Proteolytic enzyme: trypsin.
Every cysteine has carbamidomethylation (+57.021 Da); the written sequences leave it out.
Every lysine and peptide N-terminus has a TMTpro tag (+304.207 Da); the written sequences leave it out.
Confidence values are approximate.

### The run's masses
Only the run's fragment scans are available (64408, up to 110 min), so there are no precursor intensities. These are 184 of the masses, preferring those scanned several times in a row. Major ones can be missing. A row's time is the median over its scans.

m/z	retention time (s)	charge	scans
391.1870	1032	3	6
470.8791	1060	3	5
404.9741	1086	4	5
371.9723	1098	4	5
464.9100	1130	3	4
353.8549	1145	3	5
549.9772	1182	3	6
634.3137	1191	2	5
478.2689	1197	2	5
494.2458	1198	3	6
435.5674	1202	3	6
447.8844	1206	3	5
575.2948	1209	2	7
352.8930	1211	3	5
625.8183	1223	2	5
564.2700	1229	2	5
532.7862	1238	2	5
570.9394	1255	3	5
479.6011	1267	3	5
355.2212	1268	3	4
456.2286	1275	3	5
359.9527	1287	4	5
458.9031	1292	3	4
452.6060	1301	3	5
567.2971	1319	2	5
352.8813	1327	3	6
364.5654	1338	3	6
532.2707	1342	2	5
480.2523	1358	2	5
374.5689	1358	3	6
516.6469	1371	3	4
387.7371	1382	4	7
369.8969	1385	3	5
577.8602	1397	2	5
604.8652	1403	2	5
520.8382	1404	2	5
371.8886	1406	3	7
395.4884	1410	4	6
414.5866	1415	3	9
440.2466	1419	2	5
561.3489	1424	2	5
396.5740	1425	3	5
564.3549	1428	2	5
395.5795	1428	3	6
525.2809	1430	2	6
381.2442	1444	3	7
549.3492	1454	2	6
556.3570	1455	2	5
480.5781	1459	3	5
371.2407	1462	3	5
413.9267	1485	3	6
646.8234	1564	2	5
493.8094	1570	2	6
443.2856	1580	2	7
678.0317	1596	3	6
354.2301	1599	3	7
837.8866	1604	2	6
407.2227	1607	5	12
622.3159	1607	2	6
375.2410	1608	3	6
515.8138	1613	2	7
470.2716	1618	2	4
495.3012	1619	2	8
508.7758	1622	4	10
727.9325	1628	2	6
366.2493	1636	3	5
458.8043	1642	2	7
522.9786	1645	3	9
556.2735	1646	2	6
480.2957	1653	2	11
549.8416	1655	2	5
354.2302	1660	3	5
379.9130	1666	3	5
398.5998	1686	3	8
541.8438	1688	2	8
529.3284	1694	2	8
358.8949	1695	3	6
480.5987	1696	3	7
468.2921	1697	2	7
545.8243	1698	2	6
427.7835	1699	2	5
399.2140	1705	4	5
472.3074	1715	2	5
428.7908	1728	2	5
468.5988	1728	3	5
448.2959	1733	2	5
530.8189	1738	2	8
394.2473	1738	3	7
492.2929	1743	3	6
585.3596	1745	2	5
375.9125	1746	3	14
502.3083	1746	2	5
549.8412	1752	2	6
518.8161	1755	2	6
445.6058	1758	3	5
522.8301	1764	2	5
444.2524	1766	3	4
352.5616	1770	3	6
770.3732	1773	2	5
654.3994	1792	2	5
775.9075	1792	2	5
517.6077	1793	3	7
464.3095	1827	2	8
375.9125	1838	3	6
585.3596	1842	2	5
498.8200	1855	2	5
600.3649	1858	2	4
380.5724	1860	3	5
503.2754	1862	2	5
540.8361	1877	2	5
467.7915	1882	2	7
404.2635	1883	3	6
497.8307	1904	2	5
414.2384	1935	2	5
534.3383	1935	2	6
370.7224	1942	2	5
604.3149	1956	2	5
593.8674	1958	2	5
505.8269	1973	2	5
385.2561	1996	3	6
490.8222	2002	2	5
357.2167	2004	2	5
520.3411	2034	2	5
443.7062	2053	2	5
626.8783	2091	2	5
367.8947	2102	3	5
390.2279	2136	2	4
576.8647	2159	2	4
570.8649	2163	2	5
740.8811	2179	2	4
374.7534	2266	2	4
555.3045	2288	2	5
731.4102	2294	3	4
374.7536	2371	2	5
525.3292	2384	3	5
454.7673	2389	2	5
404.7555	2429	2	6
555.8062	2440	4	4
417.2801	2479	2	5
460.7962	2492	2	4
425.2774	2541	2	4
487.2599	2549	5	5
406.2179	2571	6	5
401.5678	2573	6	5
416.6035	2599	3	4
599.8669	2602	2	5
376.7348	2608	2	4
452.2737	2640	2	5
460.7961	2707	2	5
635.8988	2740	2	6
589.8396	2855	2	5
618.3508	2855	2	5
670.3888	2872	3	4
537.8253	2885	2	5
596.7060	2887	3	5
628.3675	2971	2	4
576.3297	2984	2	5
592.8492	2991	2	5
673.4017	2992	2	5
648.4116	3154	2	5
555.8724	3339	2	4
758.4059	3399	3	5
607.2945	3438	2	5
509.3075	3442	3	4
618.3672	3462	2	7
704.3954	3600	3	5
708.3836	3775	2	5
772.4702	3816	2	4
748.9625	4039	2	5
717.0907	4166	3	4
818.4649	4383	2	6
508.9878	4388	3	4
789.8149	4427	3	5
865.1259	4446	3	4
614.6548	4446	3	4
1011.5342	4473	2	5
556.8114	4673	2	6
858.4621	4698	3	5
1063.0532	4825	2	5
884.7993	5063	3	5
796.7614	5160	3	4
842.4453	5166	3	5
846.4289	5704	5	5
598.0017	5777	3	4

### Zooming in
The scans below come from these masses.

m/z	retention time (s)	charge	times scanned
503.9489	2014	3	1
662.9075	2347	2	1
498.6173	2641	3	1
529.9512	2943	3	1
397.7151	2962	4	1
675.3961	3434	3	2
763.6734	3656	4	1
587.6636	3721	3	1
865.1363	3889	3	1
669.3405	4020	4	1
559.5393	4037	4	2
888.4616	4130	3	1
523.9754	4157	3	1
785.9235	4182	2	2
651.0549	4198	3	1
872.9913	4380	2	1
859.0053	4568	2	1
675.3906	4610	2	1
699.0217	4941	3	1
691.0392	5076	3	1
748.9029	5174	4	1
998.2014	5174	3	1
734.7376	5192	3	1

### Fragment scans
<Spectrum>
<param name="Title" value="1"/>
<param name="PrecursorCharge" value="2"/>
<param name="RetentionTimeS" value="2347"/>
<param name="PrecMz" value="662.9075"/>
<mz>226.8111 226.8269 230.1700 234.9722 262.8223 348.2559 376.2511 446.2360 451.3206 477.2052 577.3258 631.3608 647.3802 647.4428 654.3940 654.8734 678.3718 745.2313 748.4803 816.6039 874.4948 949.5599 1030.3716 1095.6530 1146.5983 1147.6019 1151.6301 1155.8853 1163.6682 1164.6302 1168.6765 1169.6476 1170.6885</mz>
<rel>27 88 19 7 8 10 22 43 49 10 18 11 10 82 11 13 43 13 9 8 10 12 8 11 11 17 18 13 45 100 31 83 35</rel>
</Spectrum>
Labelled peaks:
451.3206  y1 +K
647.4428  y3 +PV
748.4803  y4 +T
949.5599  y6 +SN
376.2511  b1 +A
577.3258  b3 +SN
678.3718  b4 +T
874.4948  b6 +PV
348.2559  a1
654.3940  parent-17(2+)
Interpretation: ASNTPVK, probability 90%

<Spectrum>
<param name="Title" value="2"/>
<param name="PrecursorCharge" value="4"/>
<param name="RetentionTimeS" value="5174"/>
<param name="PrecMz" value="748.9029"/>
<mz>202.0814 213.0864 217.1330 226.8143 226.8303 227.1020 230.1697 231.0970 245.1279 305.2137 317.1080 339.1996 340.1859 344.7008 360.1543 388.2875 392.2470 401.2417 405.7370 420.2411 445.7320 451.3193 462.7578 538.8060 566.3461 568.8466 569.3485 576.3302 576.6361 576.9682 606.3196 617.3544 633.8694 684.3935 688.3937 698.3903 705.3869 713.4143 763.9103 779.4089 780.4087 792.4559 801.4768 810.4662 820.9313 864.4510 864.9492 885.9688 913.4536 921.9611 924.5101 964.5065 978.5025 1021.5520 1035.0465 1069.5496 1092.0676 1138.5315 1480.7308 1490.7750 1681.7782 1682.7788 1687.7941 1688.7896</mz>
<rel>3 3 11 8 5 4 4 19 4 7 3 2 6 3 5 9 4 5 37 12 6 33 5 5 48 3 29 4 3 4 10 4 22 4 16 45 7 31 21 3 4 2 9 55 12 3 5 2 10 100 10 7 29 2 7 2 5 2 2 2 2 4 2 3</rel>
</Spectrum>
Labelled peaks:
451.3193  y1 +K
566.3461  y2 +D
713.4143  y3 +F
810.4662  y4 +P
405.7370  y4(2+)
924.5101  y5 +N
462.7578  y5(2+)
420.2411  b1 +D
606.3196  b2 +W
705.3869  b3 +V
569.3485  b4(2+) +K
633.8694  b5(2+) +E
698.3903  b6(2+) +E
763.9103  b7(2+) +M
820.9313  b8(2+) +N
864.4510  b9(2+) +S
921.9611  b10(2+) +D
978.5025  b11(2+) +L
1035.0465  b12(2+) +L
1092.0676  b13(2+) +N
792.4559  y4-18
913.4536  b10-17(2+)
392.2470  a1
202.0814  internal-NS
217.1330  internal-PF-28
245.1279  internal-PF
317.1080  internal-NSD
360.1543  internal-PFD
305.2137  tag ion
864.9492  b9(2+) isotope
Interpretation: DWVKEEMNSDLLNPFDK, probability 99%

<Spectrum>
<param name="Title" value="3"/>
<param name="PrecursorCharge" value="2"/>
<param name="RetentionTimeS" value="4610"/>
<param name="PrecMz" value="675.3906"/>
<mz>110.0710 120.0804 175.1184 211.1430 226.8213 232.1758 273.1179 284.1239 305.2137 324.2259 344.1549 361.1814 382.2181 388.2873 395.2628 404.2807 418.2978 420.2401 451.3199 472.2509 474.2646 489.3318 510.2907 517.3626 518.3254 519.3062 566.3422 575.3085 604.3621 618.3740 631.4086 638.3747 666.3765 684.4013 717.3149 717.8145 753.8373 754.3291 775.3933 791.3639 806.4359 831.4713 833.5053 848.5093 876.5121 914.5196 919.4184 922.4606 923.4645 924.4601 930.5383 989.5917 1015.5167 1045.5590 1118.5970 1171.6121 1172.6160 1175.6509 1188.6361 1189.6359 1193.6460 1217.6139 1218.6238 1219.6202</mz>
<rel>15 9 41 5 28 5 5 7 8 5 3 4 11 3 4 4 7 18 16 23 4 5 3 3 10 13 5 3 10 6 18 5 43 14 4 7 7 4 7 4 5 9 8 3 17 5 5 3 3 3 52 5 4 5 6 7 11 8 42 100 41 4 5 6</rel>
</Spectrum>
Labelled peaks:
175.1184  y1 +R
361.1814  y3 +AD
474.2646  y4 +I
684.4013  y6 +PI
831.4713  y7 +F
930.5383  y8 +V
420.2401  b1 +D
519.3062  b2 +V
666.3765  b3 +F
876.5121  b5 +PI
989.5917  b6 +I
1175.6509  b8 +AD
273.1179  y2-17
344.1549  y3-17
638.3747  a3
324.2259  internal-PII
395.2628  internal-PIIA
510.2907  internal-PIIAD
120.0804  imm. F
305.2137  tag ion
Interpretation: DVFPIIADR, probability 99%

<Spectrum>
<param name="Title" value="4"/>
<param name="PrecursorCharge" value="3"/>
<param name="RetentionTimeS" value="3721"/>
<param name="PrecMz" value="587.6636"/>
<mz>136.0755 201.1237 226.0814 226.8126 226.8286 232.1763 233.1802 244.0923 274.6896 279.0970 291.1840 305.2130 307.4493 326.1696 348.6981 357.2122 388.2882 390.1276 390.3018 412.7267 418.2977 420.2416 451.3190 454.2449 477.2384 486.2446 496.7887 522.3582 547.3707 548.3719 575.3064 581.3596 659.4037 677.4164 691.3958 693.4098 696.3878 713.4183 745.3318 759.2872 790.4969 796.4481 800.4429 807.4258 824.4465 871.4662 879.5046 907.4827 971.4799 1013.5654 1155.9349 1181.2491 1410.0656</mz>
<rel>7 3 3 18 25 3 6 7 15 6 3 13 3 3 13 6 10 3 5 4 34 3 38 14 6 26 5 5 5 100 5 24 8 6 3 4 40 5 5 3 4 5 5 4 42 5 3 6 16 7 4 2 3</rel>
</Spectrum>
Labelled peaks:
451.3190  y1 +K
548.3719  y2 +P
274.6896  y2(2+)
677.4164  y3 +E
790.4969  y4 +L
418.2977  b1 +L
581.3596  b2 +Y
696.3878  b3 +D
824.4465  b4 +Q
971.4799  b5 +M[Oxidation]
659.4037  y3-18
807.4258  b4-17
907.4827  b5-64
390.3018  a1
796.4481  a4
244.0923  internal-DQ
279.0970  internal-YD
136.0755  imm. Y
305.2130  tag ion
Interpretation: LYDQM[Oxidation]LEPK, probability 99%

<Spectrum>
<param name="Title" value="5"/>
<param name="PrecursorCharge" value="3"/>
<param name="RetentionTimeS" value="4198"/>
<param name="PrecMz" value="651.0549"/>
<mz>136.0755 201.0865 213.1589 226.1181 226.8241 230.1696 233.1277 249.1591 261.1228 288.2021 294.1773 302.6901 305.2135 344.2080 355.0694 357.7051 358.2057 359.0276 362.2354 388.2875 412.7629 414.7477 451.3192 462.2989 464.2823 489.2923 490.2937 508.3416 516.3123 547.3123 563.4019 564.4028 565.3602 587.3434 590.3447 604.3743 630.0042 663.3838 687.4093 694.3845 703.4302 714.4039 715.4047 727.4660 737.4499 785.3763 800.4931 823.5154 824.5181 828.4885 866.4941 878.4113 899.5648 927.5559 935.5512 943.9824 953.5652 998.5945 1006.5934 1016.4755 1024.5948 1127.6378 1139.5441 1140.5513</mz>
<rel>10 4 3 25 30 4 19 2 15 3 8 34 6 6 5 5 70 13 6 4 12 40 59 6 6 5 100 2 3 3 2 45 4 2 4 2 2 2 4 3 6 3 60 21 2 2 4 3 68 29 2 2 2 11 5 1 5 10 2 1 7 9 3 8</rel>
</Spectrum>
Labelled peaks:
451.3192  y1 +K
564.4028  y2 +L
727.4660  y3 +Y
824.5181  y4 +P
412.7629  y4(2+)
953.5652  y5 +E
1024.5948  y6 +A
362.2354  b1 +G
490.2937  b2 +Q
587.3434  b3 +P
715.4047  b4 +Q
828.4885  b5 +L
927.5559  b6 +V
998.5945  b7 +A
1127.6378  b8 +E
935.5512  y5-18
1006.5934  y6-18
462.2989  a2
687.4093  a4
800.4931  a5
899.5648  a6
201.0865  internal-AE
213.1589  internal-LV
226.1181  internal-QP
233.1277  internal-PY-28
261.1228  internal-PY
136.0755  imm. Y
305.2135  tag ion
Interpretation: GQPQLVAEPYLK, probability 99%

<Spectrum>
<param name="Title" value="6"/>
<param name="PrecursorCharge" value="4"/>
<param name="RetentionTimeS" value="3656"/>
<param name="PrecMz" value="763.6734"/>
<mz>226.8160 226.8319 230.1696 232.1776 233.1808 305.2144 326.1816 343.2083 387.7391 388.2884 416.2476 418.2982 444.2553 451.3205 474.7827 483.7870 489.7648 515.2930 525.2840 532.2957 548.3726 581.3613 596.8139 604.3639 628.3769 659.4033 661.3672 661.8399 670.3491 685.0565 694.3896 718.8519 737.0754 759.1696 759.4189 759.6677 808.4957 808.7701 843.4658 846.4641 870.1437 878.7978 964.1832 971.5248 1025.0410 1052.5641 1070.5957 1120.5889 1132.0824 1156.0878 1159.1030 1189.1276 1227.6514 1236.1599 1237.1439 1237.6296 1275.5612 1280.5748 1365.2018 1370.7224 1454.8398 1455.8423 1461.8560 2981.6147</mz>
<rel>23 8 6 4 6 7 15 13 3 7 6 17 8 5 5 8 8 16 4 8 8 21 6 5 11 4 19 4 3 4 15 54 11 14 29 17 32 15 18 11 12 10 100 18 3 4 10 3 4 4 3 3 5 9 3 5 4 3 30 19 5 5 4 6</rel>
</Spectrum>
Labelled peaks:
343.2083  y3 +PAR
444.2553  y4 +T
515.2930  y5 +A
628.3769  y6 +L
843.4658  y8 +SQ
971.5248  y9 +Q
1070.5957  y10 +V
808.4957  y12(2+) +LK
1052.5641  y16(2+)
1236.1599  y20(2+)
878.7978  y21(3+) +Y
418.2982  b1 +L
581.3613  b2 +Y
474.7827  b6(2+)
532.2957  b7(2+) +D
596.8139  b8(2+) +E
718.8519  b10(2+) +ED
661.3672  b12(3+) +LK
694.3896  b13(3+) +V
737.0754  b14(3+) +Q
808.7701  b16(3+) +SQ
846.4641  b17(3+) +L
870.1437  b18(3+) +A
326.1816  y3-17
1227.6514  y20-17(2+)
759.1696  parent-18(4+)
759.4189  parent-17(4+)
305.2144  tag ion
759.6677  parent-17(4+) isotope
Interpretation: LYPGGRDEEDLKVQSQLATPAR, probability 99%

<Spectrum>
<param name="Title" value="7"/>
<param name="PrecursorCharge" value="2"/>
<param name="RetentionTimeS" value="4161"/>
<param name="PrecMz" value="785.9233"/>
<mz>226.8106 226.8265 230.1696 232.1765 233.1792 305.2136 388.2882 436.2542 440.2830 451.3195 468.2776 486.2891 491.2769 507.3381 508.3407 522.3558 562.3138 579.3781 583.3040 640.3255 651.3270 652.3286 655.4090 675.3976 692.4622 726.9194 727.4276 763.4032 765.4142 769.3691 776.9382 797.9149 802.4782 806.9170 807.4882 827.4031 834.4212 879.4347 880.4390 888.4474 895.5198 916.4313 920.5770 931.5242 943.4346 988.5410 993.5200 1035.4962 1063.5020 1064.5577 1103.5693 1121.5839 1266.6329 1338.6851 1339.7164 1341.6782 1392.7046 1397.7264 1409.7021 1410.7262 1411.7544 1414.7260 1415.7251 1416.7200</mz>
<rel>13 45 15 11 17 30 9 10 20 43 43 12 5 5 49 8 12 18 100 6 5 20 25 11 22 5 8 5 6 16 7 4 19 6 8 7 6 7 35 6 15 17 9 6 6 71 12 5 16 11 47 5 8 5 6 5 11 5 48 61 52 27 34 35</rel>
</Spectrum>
Labelled peaks:
451.3195  y1 +K
508.3407  y2 +G
655.4090  y3 +F
802.4782  y4 +F
931.5242  y5 +E
988.5410  y6 +G
1103.5693  y7 +N[Deamidated]
468.2776  b1 +Y
583.3040  b2 +N[Deamidated]
640.3255  b3 +G
769.3691  b4 +E
916.4313  b5 +F
1063.5020  b6 +F
440.2830  a1
888.4474  a5
305.2136  tag ion
Interpretation: YN[Deamidated]GEFFGK, probability 99%

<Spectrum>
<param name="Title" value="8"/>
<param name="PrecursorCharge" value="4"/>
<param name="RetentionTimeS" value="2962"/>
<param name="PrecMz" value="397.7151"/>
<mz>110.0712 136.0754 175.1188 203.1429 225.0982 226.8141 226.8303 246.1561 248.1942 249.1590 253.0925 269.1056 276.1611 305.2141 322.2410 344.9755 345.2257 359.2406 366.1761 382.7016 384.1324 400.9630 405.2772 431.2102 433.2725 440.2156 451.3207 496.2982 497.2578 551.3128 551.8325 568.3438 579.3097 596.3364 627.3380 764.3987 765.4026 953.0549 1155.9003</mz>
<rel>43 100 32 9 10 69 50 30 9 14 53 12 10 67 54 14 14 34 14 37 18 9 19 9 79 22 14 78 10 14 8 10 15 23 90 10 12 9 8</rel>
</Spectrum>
Labelled peaks:
175.1188  y1 +R
246.1561  y2 +A
359.2406  y3 +I
496.2982  y4 +H
627.3380  y5 +M
764.3987  y6 +H
382.7016  y6(2+)
440.2156  y7(2+) +D
433.2725  b1 +Q
596.3364  b2 +Y
431.2102  y7-18(2+)
579.3097  b2-17
405.2772  a1
568.3438  a2
225.0982  internal-DH-28
253.0925  internal-DH
269.1056  internal-HM
366.1761  internal-LDH
384.1324  internal-DHM
110.0712  imm. H
136.0754  imm. Y
305.2141  tag ion
Interpretation: QYLDHMHIAR, probability 99%

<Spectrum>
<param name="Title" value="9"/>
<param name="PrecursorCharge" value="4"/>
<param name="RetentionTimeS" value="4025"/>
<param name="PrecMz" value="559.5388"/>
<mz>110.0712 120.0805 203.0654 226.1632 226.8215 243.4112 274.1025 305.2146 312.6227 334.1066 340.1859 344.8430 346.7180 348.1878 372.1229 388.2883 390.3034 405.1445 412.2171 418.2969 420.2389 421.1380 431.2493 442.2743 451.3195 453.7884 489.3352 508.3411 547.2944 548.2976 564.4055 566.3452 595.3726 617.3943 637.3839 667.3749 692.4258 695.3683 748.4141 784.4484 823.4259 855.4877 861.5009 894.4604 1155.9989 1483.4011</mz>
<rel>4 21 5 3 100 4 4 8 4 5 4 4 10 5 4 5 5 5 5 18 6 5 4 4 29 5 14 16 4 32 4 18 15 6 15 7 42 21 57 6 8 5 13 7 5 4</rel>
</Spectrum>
Labelled peaks:
451.3195  y1 +K
226.1632  y1(2+)
508.3411  y2 +G
595.3726  y3 +S
692.4258  y4 +P
346.7180  y4(2+)
420.2389  y5(2+) +M[Oxidation]
418.2969  b1 +I
489.3352  b2 +A
748.4141  b5 +GSD
861.5009  b6 +I
390.3034  a1
274.1025  internal-SDA
334.1066  internal-MSD
405.1445  internal-MSDA
421.1380  internal-SDAM[Oxidation]
305.2146  tag ion
Interpretation: IAGSDIMMSDAM[Oxidation]PSGK, probability 50% / IAGSDIMM[Oxidation]SDAMPSGK, probability 25% / IAGSDIM[Oxidation]MSDAMPSGK, probability 25%
The doubt is over which residue is modified.

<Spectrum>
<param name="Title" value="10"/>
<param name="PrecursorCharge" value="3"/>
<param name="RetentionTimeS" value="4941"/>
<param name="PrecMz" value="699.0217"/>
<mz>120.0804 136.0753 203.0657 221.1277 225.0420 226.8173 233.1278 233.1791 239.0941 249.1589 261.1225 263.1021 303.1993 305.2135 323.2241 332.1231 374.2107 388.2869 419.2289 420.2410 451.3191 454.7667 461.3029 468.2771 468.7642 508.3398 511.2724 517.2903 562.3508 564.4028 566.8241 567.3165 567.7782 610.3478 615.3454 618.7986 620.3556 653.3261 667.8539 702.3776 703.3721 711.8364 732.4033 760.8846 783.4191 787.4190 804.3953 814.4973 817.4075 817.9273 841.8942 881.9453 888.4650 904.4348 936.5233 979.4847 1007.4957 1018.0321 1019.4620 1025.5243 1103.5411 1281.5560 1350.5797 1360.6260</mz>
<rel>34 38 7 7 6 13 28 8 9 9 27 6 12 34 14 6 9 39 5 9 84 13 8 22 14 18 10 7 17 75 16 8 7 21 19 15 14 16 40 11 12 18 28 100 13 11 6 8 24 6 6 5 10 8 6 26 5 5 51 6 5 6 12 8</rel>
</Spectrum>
Labelled peaks:
451.3191  y1 +K
564.4028  y2 +L
814.4973  y4 +SY
468.2771  b1 +Y
615.3454  b2 +F
702.3776  b3 +S
817.4075  b4 +D
904.4348  b5 +S
1019.4620  b6 +D
1281.5560  b8 +FD
1350.5797  b9-18
120.0804  imm. F
136.0753  imm. Y
305.2135  tag ion
Interpretation: YFSDSDFDSYLK, probability 99%

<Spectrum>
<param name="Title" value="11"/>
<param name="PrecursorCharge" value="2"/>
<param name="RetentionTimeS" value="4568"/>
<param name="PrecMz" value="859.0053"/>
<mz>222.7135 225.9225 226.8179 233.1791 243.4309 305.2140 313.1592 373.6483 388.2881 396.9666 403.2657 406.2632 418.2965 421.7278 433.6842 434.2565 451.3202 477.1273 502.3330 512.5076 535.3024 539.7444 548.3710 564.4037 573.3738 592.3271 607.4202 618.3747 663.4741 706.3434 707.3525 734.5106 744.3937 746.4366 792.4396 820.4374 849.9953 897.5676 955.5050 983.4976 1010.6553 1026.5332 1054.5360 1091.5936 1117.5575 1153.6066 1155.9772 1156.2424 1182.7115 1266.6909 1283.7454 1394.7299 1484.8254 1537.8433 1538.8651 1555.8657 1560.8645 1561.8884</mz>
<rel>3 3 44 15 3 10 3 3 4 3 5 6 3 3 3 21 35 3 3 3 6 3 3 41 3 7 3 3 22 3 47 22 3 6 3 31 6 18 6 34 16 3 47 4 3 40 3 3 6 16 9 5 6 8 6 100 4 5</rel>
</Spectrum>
Labelled peaks:
451.3202  y1 +K
564.4037  y2 +L
663.4741  y3 +V
734.5106  y4 +A
897.5676  y5 +Y
1010.6553  y6 +L
1182.7115  y8 +GD
1283.7454  y9 +T
434.2565  b1 +Q[Deamidated]
535.3024  b2 +T
592.3271  b3 +G
707.3525  b4 +D
820.4374  b5 +L
983.4976  b6 +Y
1054.5360  b7 +A
1153.6066  b8 +V
1266.6909  b9 +L
406.2632  a1
792.4396  a5
955.5050  a6
849.9953  parent-18(2+)
305.2140  tag ion
Interpretation: Q[Deamidated]TGDLYAVLK, probability 99%

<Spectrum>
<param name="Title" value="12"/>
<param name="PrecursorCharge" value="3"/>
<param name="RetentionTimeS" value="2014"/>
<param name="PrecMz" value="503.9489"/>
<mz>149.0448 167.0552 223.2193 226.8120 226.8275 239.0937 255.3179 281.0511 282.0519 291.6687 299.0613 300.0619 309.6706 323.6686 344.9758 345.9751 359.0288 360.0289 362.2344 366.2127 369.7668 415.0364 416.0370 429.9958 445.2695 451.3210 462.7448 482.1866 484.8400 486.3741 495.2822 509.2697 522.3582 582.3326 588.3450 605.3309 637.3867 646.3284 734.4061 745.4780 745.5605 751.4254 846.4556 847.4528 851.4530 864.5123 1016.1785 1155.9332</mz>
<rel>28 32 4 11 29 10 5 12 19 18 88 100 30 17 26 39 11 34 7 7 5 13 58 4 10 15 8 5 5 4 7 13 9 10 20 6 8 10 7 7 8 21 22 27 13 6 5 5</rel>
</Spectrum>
Labelled peaks:
451.3210  y1 +K
522.3582  y2 +A
637.3867  y3 +D
751.4254  y4 +N
864.5123  y5 +L
362.2344  b1 +G
509.2697  b2 +M[Oxidation]
646.3284  b3 +H
323.6686  b3(2+)
734.4061  y4-17
445.2695  b2-64
582.3326  b3-64
Interpretation: GM[Oxidation]HLNDAK, probability 90%

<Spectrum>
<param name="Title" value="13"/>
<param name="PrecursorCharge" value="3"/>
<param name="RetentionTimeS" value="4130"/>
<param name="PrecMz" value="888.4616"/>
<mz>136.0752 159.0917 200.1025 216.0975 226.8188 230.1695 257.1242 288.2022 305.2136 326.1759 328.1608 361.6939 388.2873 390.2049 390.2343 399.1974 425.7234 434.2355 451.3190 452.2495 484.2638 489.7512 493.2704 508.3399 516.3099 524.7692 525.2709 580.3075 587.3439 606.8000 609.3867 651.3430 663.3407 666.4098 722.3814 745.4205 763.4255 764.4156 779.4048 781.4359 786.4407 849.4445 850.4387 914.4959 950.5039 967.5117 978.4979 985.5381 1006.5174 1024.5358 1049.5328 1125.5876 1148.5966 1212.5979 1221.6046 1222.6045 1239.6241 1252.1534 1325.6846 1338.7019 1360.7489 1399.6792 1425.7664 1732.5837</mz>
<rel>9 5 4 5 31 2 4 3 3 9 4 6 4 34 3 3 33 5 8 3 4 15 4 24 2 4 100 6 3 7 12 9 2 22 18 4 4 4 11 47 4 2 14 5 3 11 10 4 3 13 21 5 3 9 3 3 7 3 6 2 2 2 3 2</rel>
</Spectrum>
Labelled peaks:
451.3190  y1 +K
508.3399  y2 +G
609.3867  y3 +T
666.4098  y4 +G
781.4359  y5 +N[Deamidated]
967.5117  y6 +W
484.2638  y6(2+)
1024.5358  y7 +G
1125.5876  y8 +T
1239.6241  y9 +N
1338.7019  y10 +V
452.2495  b1 +M[Oxidation]
580.3075  b2 +Q
651.3430  b3 +A
722.3814  b4 +A
779.4048  b5 +G
850.4387  b6 +A
978.4979  b7 +Q
1049.5328  b8 +A
1212.5979  b9 +Y
1325.6846  b10 +L
763.4255  y5-18
764.4156  y5-17
1006.5174  y7-18
1222.6045  y9-17
516.3099  b2-64
587.3439  b3-64
786.4407  b6-64
914.4959  b7-64
985.5381  b8-64
1148.5966  b9-64
1360.7489  b11-64
950.5039  a7
200.1025  internal-QA
216.0975  internal-NT
257.1242  internal-GAQ
328.1608  internal-QAAG
136.0752  imm. Y
159.0917  imm. W
305.2136  tag ion
Interpretation: M[Oxidation]QAAGAQAYLVNTGWN[Deamidated]GTGK, probability 99%

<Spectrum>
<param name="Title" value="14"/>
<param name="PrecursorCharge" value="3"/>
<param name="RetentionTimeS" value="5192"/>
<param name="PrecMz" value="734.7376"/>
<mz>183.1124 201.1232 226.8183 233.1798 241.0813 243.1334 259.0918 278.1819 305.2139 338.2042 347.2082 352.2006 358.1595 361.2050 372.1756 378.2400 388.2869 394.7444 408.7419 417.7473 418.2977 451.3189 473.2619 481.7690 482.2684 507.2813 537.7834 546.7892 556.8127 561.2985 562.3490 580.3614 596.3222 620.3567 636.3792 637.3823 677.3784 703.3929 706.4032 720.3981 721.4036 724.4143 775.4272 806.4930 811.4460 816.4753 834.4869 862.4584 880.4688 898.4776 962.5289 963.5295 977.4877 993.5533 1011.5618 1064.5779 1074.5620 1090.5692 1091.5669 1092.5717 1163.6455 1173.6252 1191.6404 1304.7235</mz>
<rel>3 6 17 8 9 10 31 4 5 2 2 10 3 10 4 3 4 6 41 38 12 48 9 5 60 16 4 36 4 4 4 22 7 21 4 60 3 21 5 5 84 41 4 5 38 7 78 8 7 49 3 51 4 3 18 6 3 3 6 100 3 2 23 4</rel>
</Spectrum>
Labelled peaks:
451.3189  y1 +K
580.3614  y2 +E
637.3823  y3 +G
724.4143  y4 +S
811.4460  y5 +S
898.4776  y6 +S
1011.5618  y7 +L
418.2977  b1 +L
620.3567  b3 +SD
721.4036  b4 +T
834.4869  b5 +L
963.5295  b6 +E
1092.5717  b7 +E
1191.6404  b8 +V
1304.7235  b9 +L
562.3490  y2-18
706.4032  y4-18
880.4688  y6-18
993.5533  y7-18
703.3929  b4-18
816.4753  b5-18
1074.5620  b7-18
1173.6252  b8-18
806.4930  a5
1064.5779  a7
1163.6455  a8
183.1124  internal-LS-18
201.1232  internal-LS
241.0813  internal-EE-18
243.1334  internal-LE
259.0918  internal-EE
358.1595  internal-EEV
372.1756  internal-LEE
305.2139  tag ion
Interpretation: LSDTLEEVLSSSGEK, probability 99%

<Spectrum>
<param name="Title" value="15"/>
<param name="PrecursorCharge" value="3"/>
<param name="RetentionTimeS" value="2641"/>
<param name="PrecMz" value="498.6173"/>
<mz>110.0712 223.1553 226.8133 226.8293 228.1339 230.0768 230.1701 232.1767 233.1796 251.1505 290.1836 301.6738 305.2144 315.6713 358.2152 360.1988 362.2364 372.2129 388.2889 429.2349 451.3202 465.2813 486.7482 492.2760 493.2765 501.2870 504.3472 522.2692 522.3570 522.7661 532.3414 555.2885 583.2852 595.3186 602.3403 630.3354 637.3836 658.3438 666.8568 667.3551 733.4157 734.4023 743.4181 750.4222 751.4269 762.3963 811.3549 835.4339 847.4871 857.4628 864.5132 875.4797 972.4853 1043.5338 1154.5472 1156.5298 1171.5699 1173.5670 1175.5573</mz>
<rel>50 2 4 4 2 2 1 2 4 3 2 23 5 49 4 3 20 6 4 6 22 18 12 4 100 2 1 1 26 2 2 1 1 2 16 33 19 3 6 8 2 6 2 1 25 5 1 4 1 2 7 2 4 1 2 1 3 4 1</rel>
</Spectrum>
Compared with scan 12, this peptide measures about 15.99 Da lighter. Recurring here: that scan's b1, y1, y2, y3, y4 and y5. Shifted by that mass, divided by the ion's charge: that scan's b2 to 493.2765, b3 to 630.3354, b3(2+) to 315.6713.
Labelled peaks:
451.3202  y1 +K
522.3570  y2 +A
637.3836  y3 +D
751.4269  y4 +N
864.5132  y5 +L
501.2870  y6(2+) +H
362.2364  b1 +G
493.2765  b2 +M
630.3354  b3 +H
315.6713  b3(2+)
743.4181  b4 +L
372.2129  b4(2+)
857.4628  b5 +N
429.2349  b5(2+)
972.4853  b6 +D
486.7482  b6(2+)
1043.5338  b7 +A
522.2692  b7(2+)
504.3472  y2-18
733.4157  y4-18
734.4023  y4-17
847.4871  y5-17
465.2813  a2
602.3403  a3
223.1553  internal-HL-28
228.1339  internal-LN
230.0768  internal-ND
251.1505  internal-HL
110.0712  imm. H
305.2144  tag ion
522.7661  b7(2+) isotope
Interpretation: GMHLNDAK, probability 99%

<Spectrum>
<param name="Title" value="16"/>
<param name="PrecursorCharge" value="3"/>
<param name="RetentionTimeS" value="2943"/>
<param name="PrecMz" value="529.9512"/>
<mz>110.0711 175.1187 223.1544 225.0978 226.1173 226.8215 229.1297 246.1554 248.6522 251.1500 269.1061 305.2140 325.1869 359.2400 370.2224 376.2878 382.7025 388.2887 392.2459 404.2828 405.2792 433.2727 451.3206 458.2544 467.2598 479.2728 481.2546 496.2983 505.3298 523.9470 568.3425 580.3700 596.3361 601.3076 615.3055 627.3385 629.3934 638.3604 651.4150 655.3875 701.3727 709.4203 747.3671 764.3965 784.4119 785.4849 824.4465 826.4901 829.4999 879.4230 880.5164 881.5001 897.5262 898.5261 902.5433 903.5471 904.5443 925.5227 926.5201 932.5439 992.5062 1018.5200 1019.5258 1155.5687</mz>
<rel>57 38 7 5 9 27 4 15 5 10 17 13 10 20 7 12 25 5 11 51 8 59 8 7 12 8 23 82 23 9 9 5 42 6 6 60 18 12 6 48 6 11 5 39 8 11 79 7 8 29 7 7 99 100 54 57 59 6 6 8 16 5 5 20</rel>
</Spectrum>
The same neutral mass as scan 8, at another charge and at about the same time. Recurring here: that scan's b2, y1, y2, y3, y4, y5, y6 and y6(2+).
Labelled peaks:
175.1187  y1 +R
246.1554  y2 +A
359.2400  y3 +I
496.2983  y4 +H
248.6522  y4(2+)
627.3385  y5 +M
764.3965  y6 +H
382.7025  y6(2+)
879.4230  y7 +D
992.5062  y8 +L
1155.5687  y9 +Y
433.2727  b1 +Q
596.3361  b2 +Y
709.4203  b3 +L
824.4465  b4 +D
481.2546  b5(2+) +H
615.3055  b7(2+) +MH
229.1297  y2-17
479.2728  y4-17
747.3671  y6-17
405.2792  a1
568.3425  a2
523.9470  parent-18(3+)
223.1544  internal-HI-28
251.1500  internal-HI
269.1061  internal-HM
110.0711  imm. H
305.2140  tag ion
Interpretation: QYLDHMHIAR, probability 99%

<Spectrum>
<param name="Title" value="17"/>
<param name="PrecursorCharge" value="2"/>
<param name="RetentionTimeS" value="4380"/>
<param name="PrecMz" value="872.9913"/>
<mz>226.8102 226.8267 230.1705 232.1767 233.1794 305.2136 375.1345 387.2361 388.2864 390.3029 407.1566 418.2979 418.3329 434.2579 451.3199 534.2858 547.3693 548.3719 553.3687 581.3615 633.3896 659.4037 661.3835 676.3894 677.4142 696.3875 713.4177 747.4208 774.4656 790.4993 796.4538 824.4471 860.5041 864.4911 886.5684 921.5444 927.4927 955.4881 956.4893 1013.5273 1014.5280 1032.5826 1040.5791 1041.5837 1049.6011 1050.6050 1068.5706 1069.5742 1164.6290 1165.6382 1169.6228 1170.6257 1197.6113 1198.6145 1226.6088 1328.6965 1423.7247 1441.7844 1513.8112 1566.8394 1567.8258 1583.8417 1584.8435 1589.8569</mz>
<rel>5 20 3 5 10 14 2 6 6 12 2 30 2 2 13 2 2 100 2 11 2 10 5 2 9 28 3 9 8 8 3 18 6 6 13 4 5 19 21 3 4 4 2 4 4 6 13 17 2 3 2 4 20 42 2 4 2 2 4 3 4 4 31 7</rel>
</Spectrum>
Against scan 4, this peptide measures about 16.00 Da lighter. Recurring here: scan 4's b1, b2, b3, b4, y1, y2, y3 and y4. Shifted by that mass: that scan's b5 to 955.4881.
Labelled peaks:
451.3199  y1 +K
548.3719  y2 +P
677.4142  y3 +E
790.4993  y4 +L
921.5444  y5 +M
1049.6011  y6 +Q
1164.6290  y7 +D
418.2979  b1 +L
581.3615  b2 +Y
696.3875  b3 +D
824.4471  b4 +Q
955.4881  b5 +M
1068.5706  b6 +L
1197.6113  b7 +E
659.4037  y3-18
387.2361  y4-17(2+)
390.3029  a1
553.3687  a2
796.4538  a4
927.4927  a5
1040.5791  a6
1169.6228  a7
375.1345  internal-DQM
407.1566  internal-YDQ
305.2136  tag ion
956.4893  b5 isotope
1069.5742  b6 isotope
1165.6382  y7 isotope
Interpretation: LYDQMLEPK, probability 99%

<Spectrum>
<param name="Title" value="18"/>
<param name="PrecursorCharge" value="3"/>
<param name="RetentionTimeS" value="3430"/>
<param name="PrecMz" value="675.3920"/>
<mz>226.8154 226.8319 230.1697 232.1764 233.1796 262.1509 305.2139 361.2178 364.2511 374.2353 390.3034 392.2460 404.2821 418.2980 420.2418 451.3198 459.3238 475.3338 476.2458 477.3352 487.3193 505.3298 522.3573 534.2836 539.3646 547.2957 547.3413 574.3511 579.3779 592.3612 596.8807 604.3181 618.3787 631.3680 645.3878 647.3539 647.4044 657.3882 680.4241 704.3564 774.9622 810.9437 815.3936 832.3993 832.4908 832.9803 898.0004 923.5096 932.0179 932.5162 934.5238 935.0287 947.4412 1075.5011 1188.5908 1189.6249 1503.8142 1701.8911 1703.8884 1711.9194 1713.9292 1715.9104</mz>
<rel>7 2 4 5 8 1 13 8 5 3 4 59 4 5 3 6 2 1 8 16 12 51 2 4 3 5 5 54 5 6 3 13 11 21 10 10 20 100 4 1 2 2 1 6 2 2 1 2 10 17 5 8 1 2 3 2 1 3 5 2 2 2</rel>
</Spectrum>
Labelled peaks:
262.1509  y2 +SR
361.2178  y3 +V
476.2458  y4 +D
704.3564  y6 +ID
947.4412  y8 +DQ
1075.5011  y9 +Q
1188.5908  y10 +L
810.9437  y11(2+) +K
404.2821  b1 +V
475.3338  b3(2+) +KL
539.3646  b4(2+) +Q
596.8807  b5(2+) +D
774.9622  b8(2+) +QID
832.4908  b9(2+) +D
815.3936  y7-17
305.2139  tag ion
Interpretation: VKLQDQIDDVSR, probability 90%

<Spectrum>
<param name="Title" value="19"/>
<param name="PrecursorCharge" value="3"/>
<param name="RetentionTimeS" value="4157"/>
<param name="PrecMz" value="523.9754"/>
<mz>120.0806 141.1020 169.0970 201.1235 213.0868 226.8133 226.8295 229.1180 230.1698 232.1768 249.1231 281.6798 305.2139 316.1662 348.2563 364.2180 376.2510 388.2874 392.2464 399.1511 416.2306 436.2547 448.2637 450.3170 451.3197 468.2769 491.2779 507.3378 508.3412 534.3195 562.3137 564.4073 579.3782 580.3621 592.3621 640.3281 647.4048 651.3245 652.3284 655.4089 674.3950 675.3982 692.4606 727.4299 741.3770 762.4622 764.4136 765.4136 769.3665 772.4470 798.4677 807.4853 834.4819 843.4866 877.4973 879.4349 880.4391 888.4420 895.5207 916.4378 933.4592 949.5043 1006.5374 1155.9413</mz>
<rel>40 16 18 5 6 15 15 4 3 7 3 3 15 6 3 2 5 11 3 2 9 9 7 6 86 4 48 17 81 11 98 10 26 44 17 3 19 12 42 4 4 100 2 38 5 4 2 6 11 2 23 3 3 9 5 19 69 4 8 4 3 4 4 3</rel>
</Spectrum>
Labelled peaks:
451.3197  y1 +K
580.3621  y2 +E
727.4299  y3 +F
364.2180  y3(2+)
798.4677  y4 +A
895.5207  y5 +P
448.2637  y5(2+)
376.2510  b1 +A
491.2779  b2 +D
562.3137  b3 +A
675.3982  b4 +L
772.4470  b5 +P
843.4866  b6 +A
281.6798  y2-18(2+)
348.2563  a1
534.3195  a3
647.4048  a4
141.1020  internal-PA-28
169.0970  internal-PA
316.1662  internal-PAF
120.0806  imm. F
305.2139  tag ion
Interpretation: ADALPAFEK, probability 99%

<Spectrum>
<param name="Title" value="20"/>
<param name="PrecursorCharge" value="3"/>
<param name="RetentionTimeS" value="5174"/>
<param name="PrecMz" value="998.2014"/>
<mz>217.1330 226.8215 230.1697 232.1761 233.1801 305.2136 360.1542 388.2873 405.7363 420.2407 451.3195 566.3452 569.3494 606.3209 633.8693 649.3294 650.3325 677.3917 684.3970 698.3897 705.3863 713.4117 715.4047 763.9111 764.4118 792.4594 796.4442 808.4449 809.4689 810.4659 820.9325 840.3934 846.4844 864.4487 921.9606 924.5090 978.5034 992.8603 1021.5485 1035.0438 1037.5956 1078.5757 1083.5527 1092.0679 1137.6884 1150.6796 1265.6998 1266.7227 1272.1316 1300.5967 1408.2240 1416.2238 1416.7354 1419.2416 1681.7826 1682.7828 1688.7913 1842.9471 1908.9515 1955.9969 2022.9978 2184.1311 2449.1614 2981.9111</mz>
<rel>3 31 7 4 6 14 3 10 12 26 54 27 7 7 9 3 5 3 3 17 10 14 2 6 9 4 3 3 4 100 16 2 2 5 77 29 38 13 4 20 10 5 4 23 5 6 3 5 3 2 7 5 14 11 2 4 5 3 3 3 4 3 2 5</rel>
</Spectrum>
The same neutral mass as scan 2, in a different charge state and at about the same time. Shared peaks include that scan's b12(2+), b13(2+), y1, y2, y3, y4, y4(2+) and y5.
Labelled peaks:
451.3195  y1 +K
566.3452  y2 +D
713.4117  y3 +F
810.4659  y4 +P
405.7363  y4(2+)
924.5090  y5 +N
1037.5956  y6 +L
1150.6796  y7 +L
1265.6998  y8 +D
420.2407  b1 +D
606.3209  b2 +W
705.3863  b3 +V
1137.6884  b4 +K
569.3494  b4(2+)
1266.7227  b5 +E
633.8693  b5(2+)
698.3897  b6(2+) +E
763.9111  b7(2+) +M
820.9325  b8(2+) +N
864.4487  b9(2+) +S
921.9606  b10(2+) +D
1955.9969  b11 +L
978.5034  b11(2+)
1035.0438  b12(2+) +L
1092.0679  b13(2+) +N
792.4594  y4-18
1083.5527  b13-17(2+)
677.3917  a3
360.1542  internal-PFD
305.2136  tag ion
764.4118  b7(2+) isotope
Interpretation: DWVKEEMNSDLLNPFDK, probability 99%

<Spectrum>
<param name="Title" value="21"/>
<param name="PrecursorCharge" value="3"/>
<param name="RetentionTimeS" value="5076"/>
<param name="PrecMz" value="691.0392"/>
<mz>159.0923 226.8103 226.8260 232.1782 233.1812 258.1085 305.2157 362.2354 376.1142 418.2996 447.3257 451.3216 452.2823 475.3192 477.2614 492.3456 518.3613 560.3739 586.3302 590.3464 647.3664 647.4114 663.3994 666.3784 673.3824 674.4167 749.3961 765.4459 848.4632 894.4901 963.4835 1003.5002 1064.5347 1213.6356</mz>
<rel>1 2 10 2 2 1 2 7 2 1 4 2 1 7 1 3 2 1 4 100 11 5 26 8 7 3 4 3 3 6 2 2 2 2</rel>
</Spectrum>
Labelled peaks:
586.3302  y5
749.3961  y6 +Y
848.4632  y7 +V
963.4835  y8 +D
1064.5347  y9 +T
452.2823  b1 +F
666.3784  b3 +VD
765.4459  b4 +V
894.4901  b5 +E
305.2157  tag ion
Interpretation: FVDVEITDVYPNSLR, probability 90%
Likely co-fragmented peptide: LAANWPLEQDELLTR [z=3] - b3 560.3739, b4 674.4167, y8 1003.5002, y10 1213.6356

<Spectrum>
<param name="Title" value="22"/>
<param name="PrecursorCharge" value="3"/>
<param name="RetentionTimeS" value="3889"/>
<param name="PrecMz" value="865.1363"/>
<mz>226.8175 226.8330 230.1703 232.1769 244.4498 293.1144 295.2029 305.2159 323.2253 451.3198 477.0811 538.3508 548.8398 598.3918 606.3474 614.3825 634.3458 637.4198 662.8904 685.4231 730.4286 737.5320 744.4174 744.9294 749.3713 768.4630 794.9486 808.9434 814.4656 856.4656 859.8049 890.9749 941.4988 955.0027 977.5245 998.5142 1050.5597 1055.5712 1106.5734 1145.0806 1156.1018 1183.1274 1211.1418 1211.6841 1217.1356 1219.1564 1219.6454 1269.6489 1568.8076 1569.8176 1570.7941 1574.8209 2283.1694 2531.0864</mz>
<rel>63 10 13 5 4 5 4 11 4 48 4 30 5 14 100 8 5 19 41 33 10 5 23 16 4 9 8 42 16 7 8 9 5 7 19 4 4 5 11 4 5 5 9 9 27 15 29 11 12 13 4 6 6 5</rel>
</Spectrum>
Labelled peaks:
451.3198  y1 +K
598.3918  y2 +F
685.4231  y3 +S
814.4656  y4 +E
977.5245  y5 +Y
1106.5734  y6 +E
1269.6489  y7 +Y
749.3713  y9(2+) +DI
548.8398  b5(2+)
1211.6841  b6 +D
606.3474  b6(2+)
662.8904  b7(2+) +I
744.4174  b8(2+) +Y
808.9434  b9(2+) +E
955.0027  b11(2+) +YE
998.5142  b12(2+) +S
293.1144  internal-YE
305.2159  tag ion
Interpretation: KNGSTDIYEYESFK, probability 99%

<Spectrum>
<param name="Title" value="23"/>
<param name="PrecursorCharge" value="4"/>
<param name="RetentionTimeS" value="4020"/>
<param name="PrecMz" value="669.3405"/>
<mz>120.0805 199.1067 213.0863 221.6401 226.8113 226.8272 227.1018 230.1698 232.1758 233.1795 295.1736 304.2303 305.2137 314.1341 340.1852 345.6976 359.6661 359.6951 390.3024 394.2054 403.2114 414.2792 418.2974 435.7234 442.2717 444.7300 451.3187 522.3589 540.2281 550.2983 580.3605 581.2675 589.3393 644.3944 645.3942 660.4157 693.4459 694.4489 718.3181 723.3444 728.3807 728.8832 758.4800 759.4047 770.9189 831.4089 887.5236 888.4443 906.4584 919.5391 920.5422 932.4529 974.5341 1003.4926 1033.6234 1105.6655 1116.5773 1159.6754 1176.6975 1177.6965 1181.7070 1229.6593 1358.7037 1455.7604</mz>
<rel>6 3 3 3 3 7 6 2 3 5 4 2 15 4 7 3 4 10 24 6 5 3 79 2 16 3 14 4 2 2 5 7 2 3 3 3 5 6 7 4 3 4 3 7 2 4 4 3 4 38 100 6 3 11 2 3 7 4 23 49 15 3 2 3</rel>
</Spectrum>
Labelled peaks:
581.2675  y5
718.3181  y6 +H
359.6661  y6(2+)
831.4089  y7 +I
932.4529  y8 +T
1003.4926  y9 +A
1116.5773  y10 +I
1229.6593  y11 +I
1358.7037  y12 +E
1455.7604  y13 +P
728.3807  y13(2+)
442.2717  b1 +H
221.6401  b1(2+)
589.3393  b2 +F
295.1736  b2(2+)
359.6951  b3(2+) +E
403.2114  b4(2+) +S
906.4584  b5 +T
723.3444  b10(2+)
394.2054  b4-18(2+)
888.4443  b5-18
444.7300  b5-18(2+)
414.2792  a1
314.1341  internal-TPD
340.1852  internal-PEI
540.2281  internal-PDTPE
120.0805  imm. F
305.2137  tag ion
728.8832  y13(2+) isotope
Interpretation: HFESTPDTPEIIATIHGEGYR, probability 99%

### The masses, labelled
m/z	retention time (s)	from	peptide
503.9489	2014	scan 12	GM[Oxidation]HLNDAK
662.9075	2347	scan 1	ASNTPVK
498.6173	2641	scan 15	GMHLNDAK
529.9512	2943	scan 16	QYLDHMHIAR
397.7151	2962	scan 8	QYLDHMHIAR
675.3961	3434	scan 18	VKLQDQIDDVSR
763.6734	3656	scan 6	LYPGGRDEEDLKVQSQLATPAR
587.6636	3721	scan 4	LYDQM[Oxidation]LEPK
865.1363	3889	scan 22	KNGSTDIYEYESFK
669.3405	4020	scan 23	HFESTPDTPEIIATIHGEGYR
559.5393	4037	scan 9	IAGSDIMMSDAM[Oxidation]PSGK (site uncertain)
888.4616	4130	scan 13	M[Oxidation]QAAGAQAYLVNTGWN[Deamidated]GTGK
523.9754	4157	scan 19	ADALPAFEK
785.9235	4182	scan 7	YN[Deamidated]GEFFGK
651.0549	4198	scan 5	GQPQLVAEPYLK
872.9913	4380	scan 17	LYDQMLEPK
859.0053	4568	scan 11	Q[Deamidated]TGDLYAVLK
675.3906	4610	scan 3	DVFPIIADR
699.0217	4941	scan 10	YFSDSDFDSYLK
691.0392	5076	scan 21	FVDVEITDVYPNSLR
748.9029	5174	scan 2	DWVKEEMNSDLLNPFDK
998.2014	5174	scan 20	DWVKEEMNSDLLNPFDK
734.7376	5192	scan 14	LSDTLEEVLSSSGEK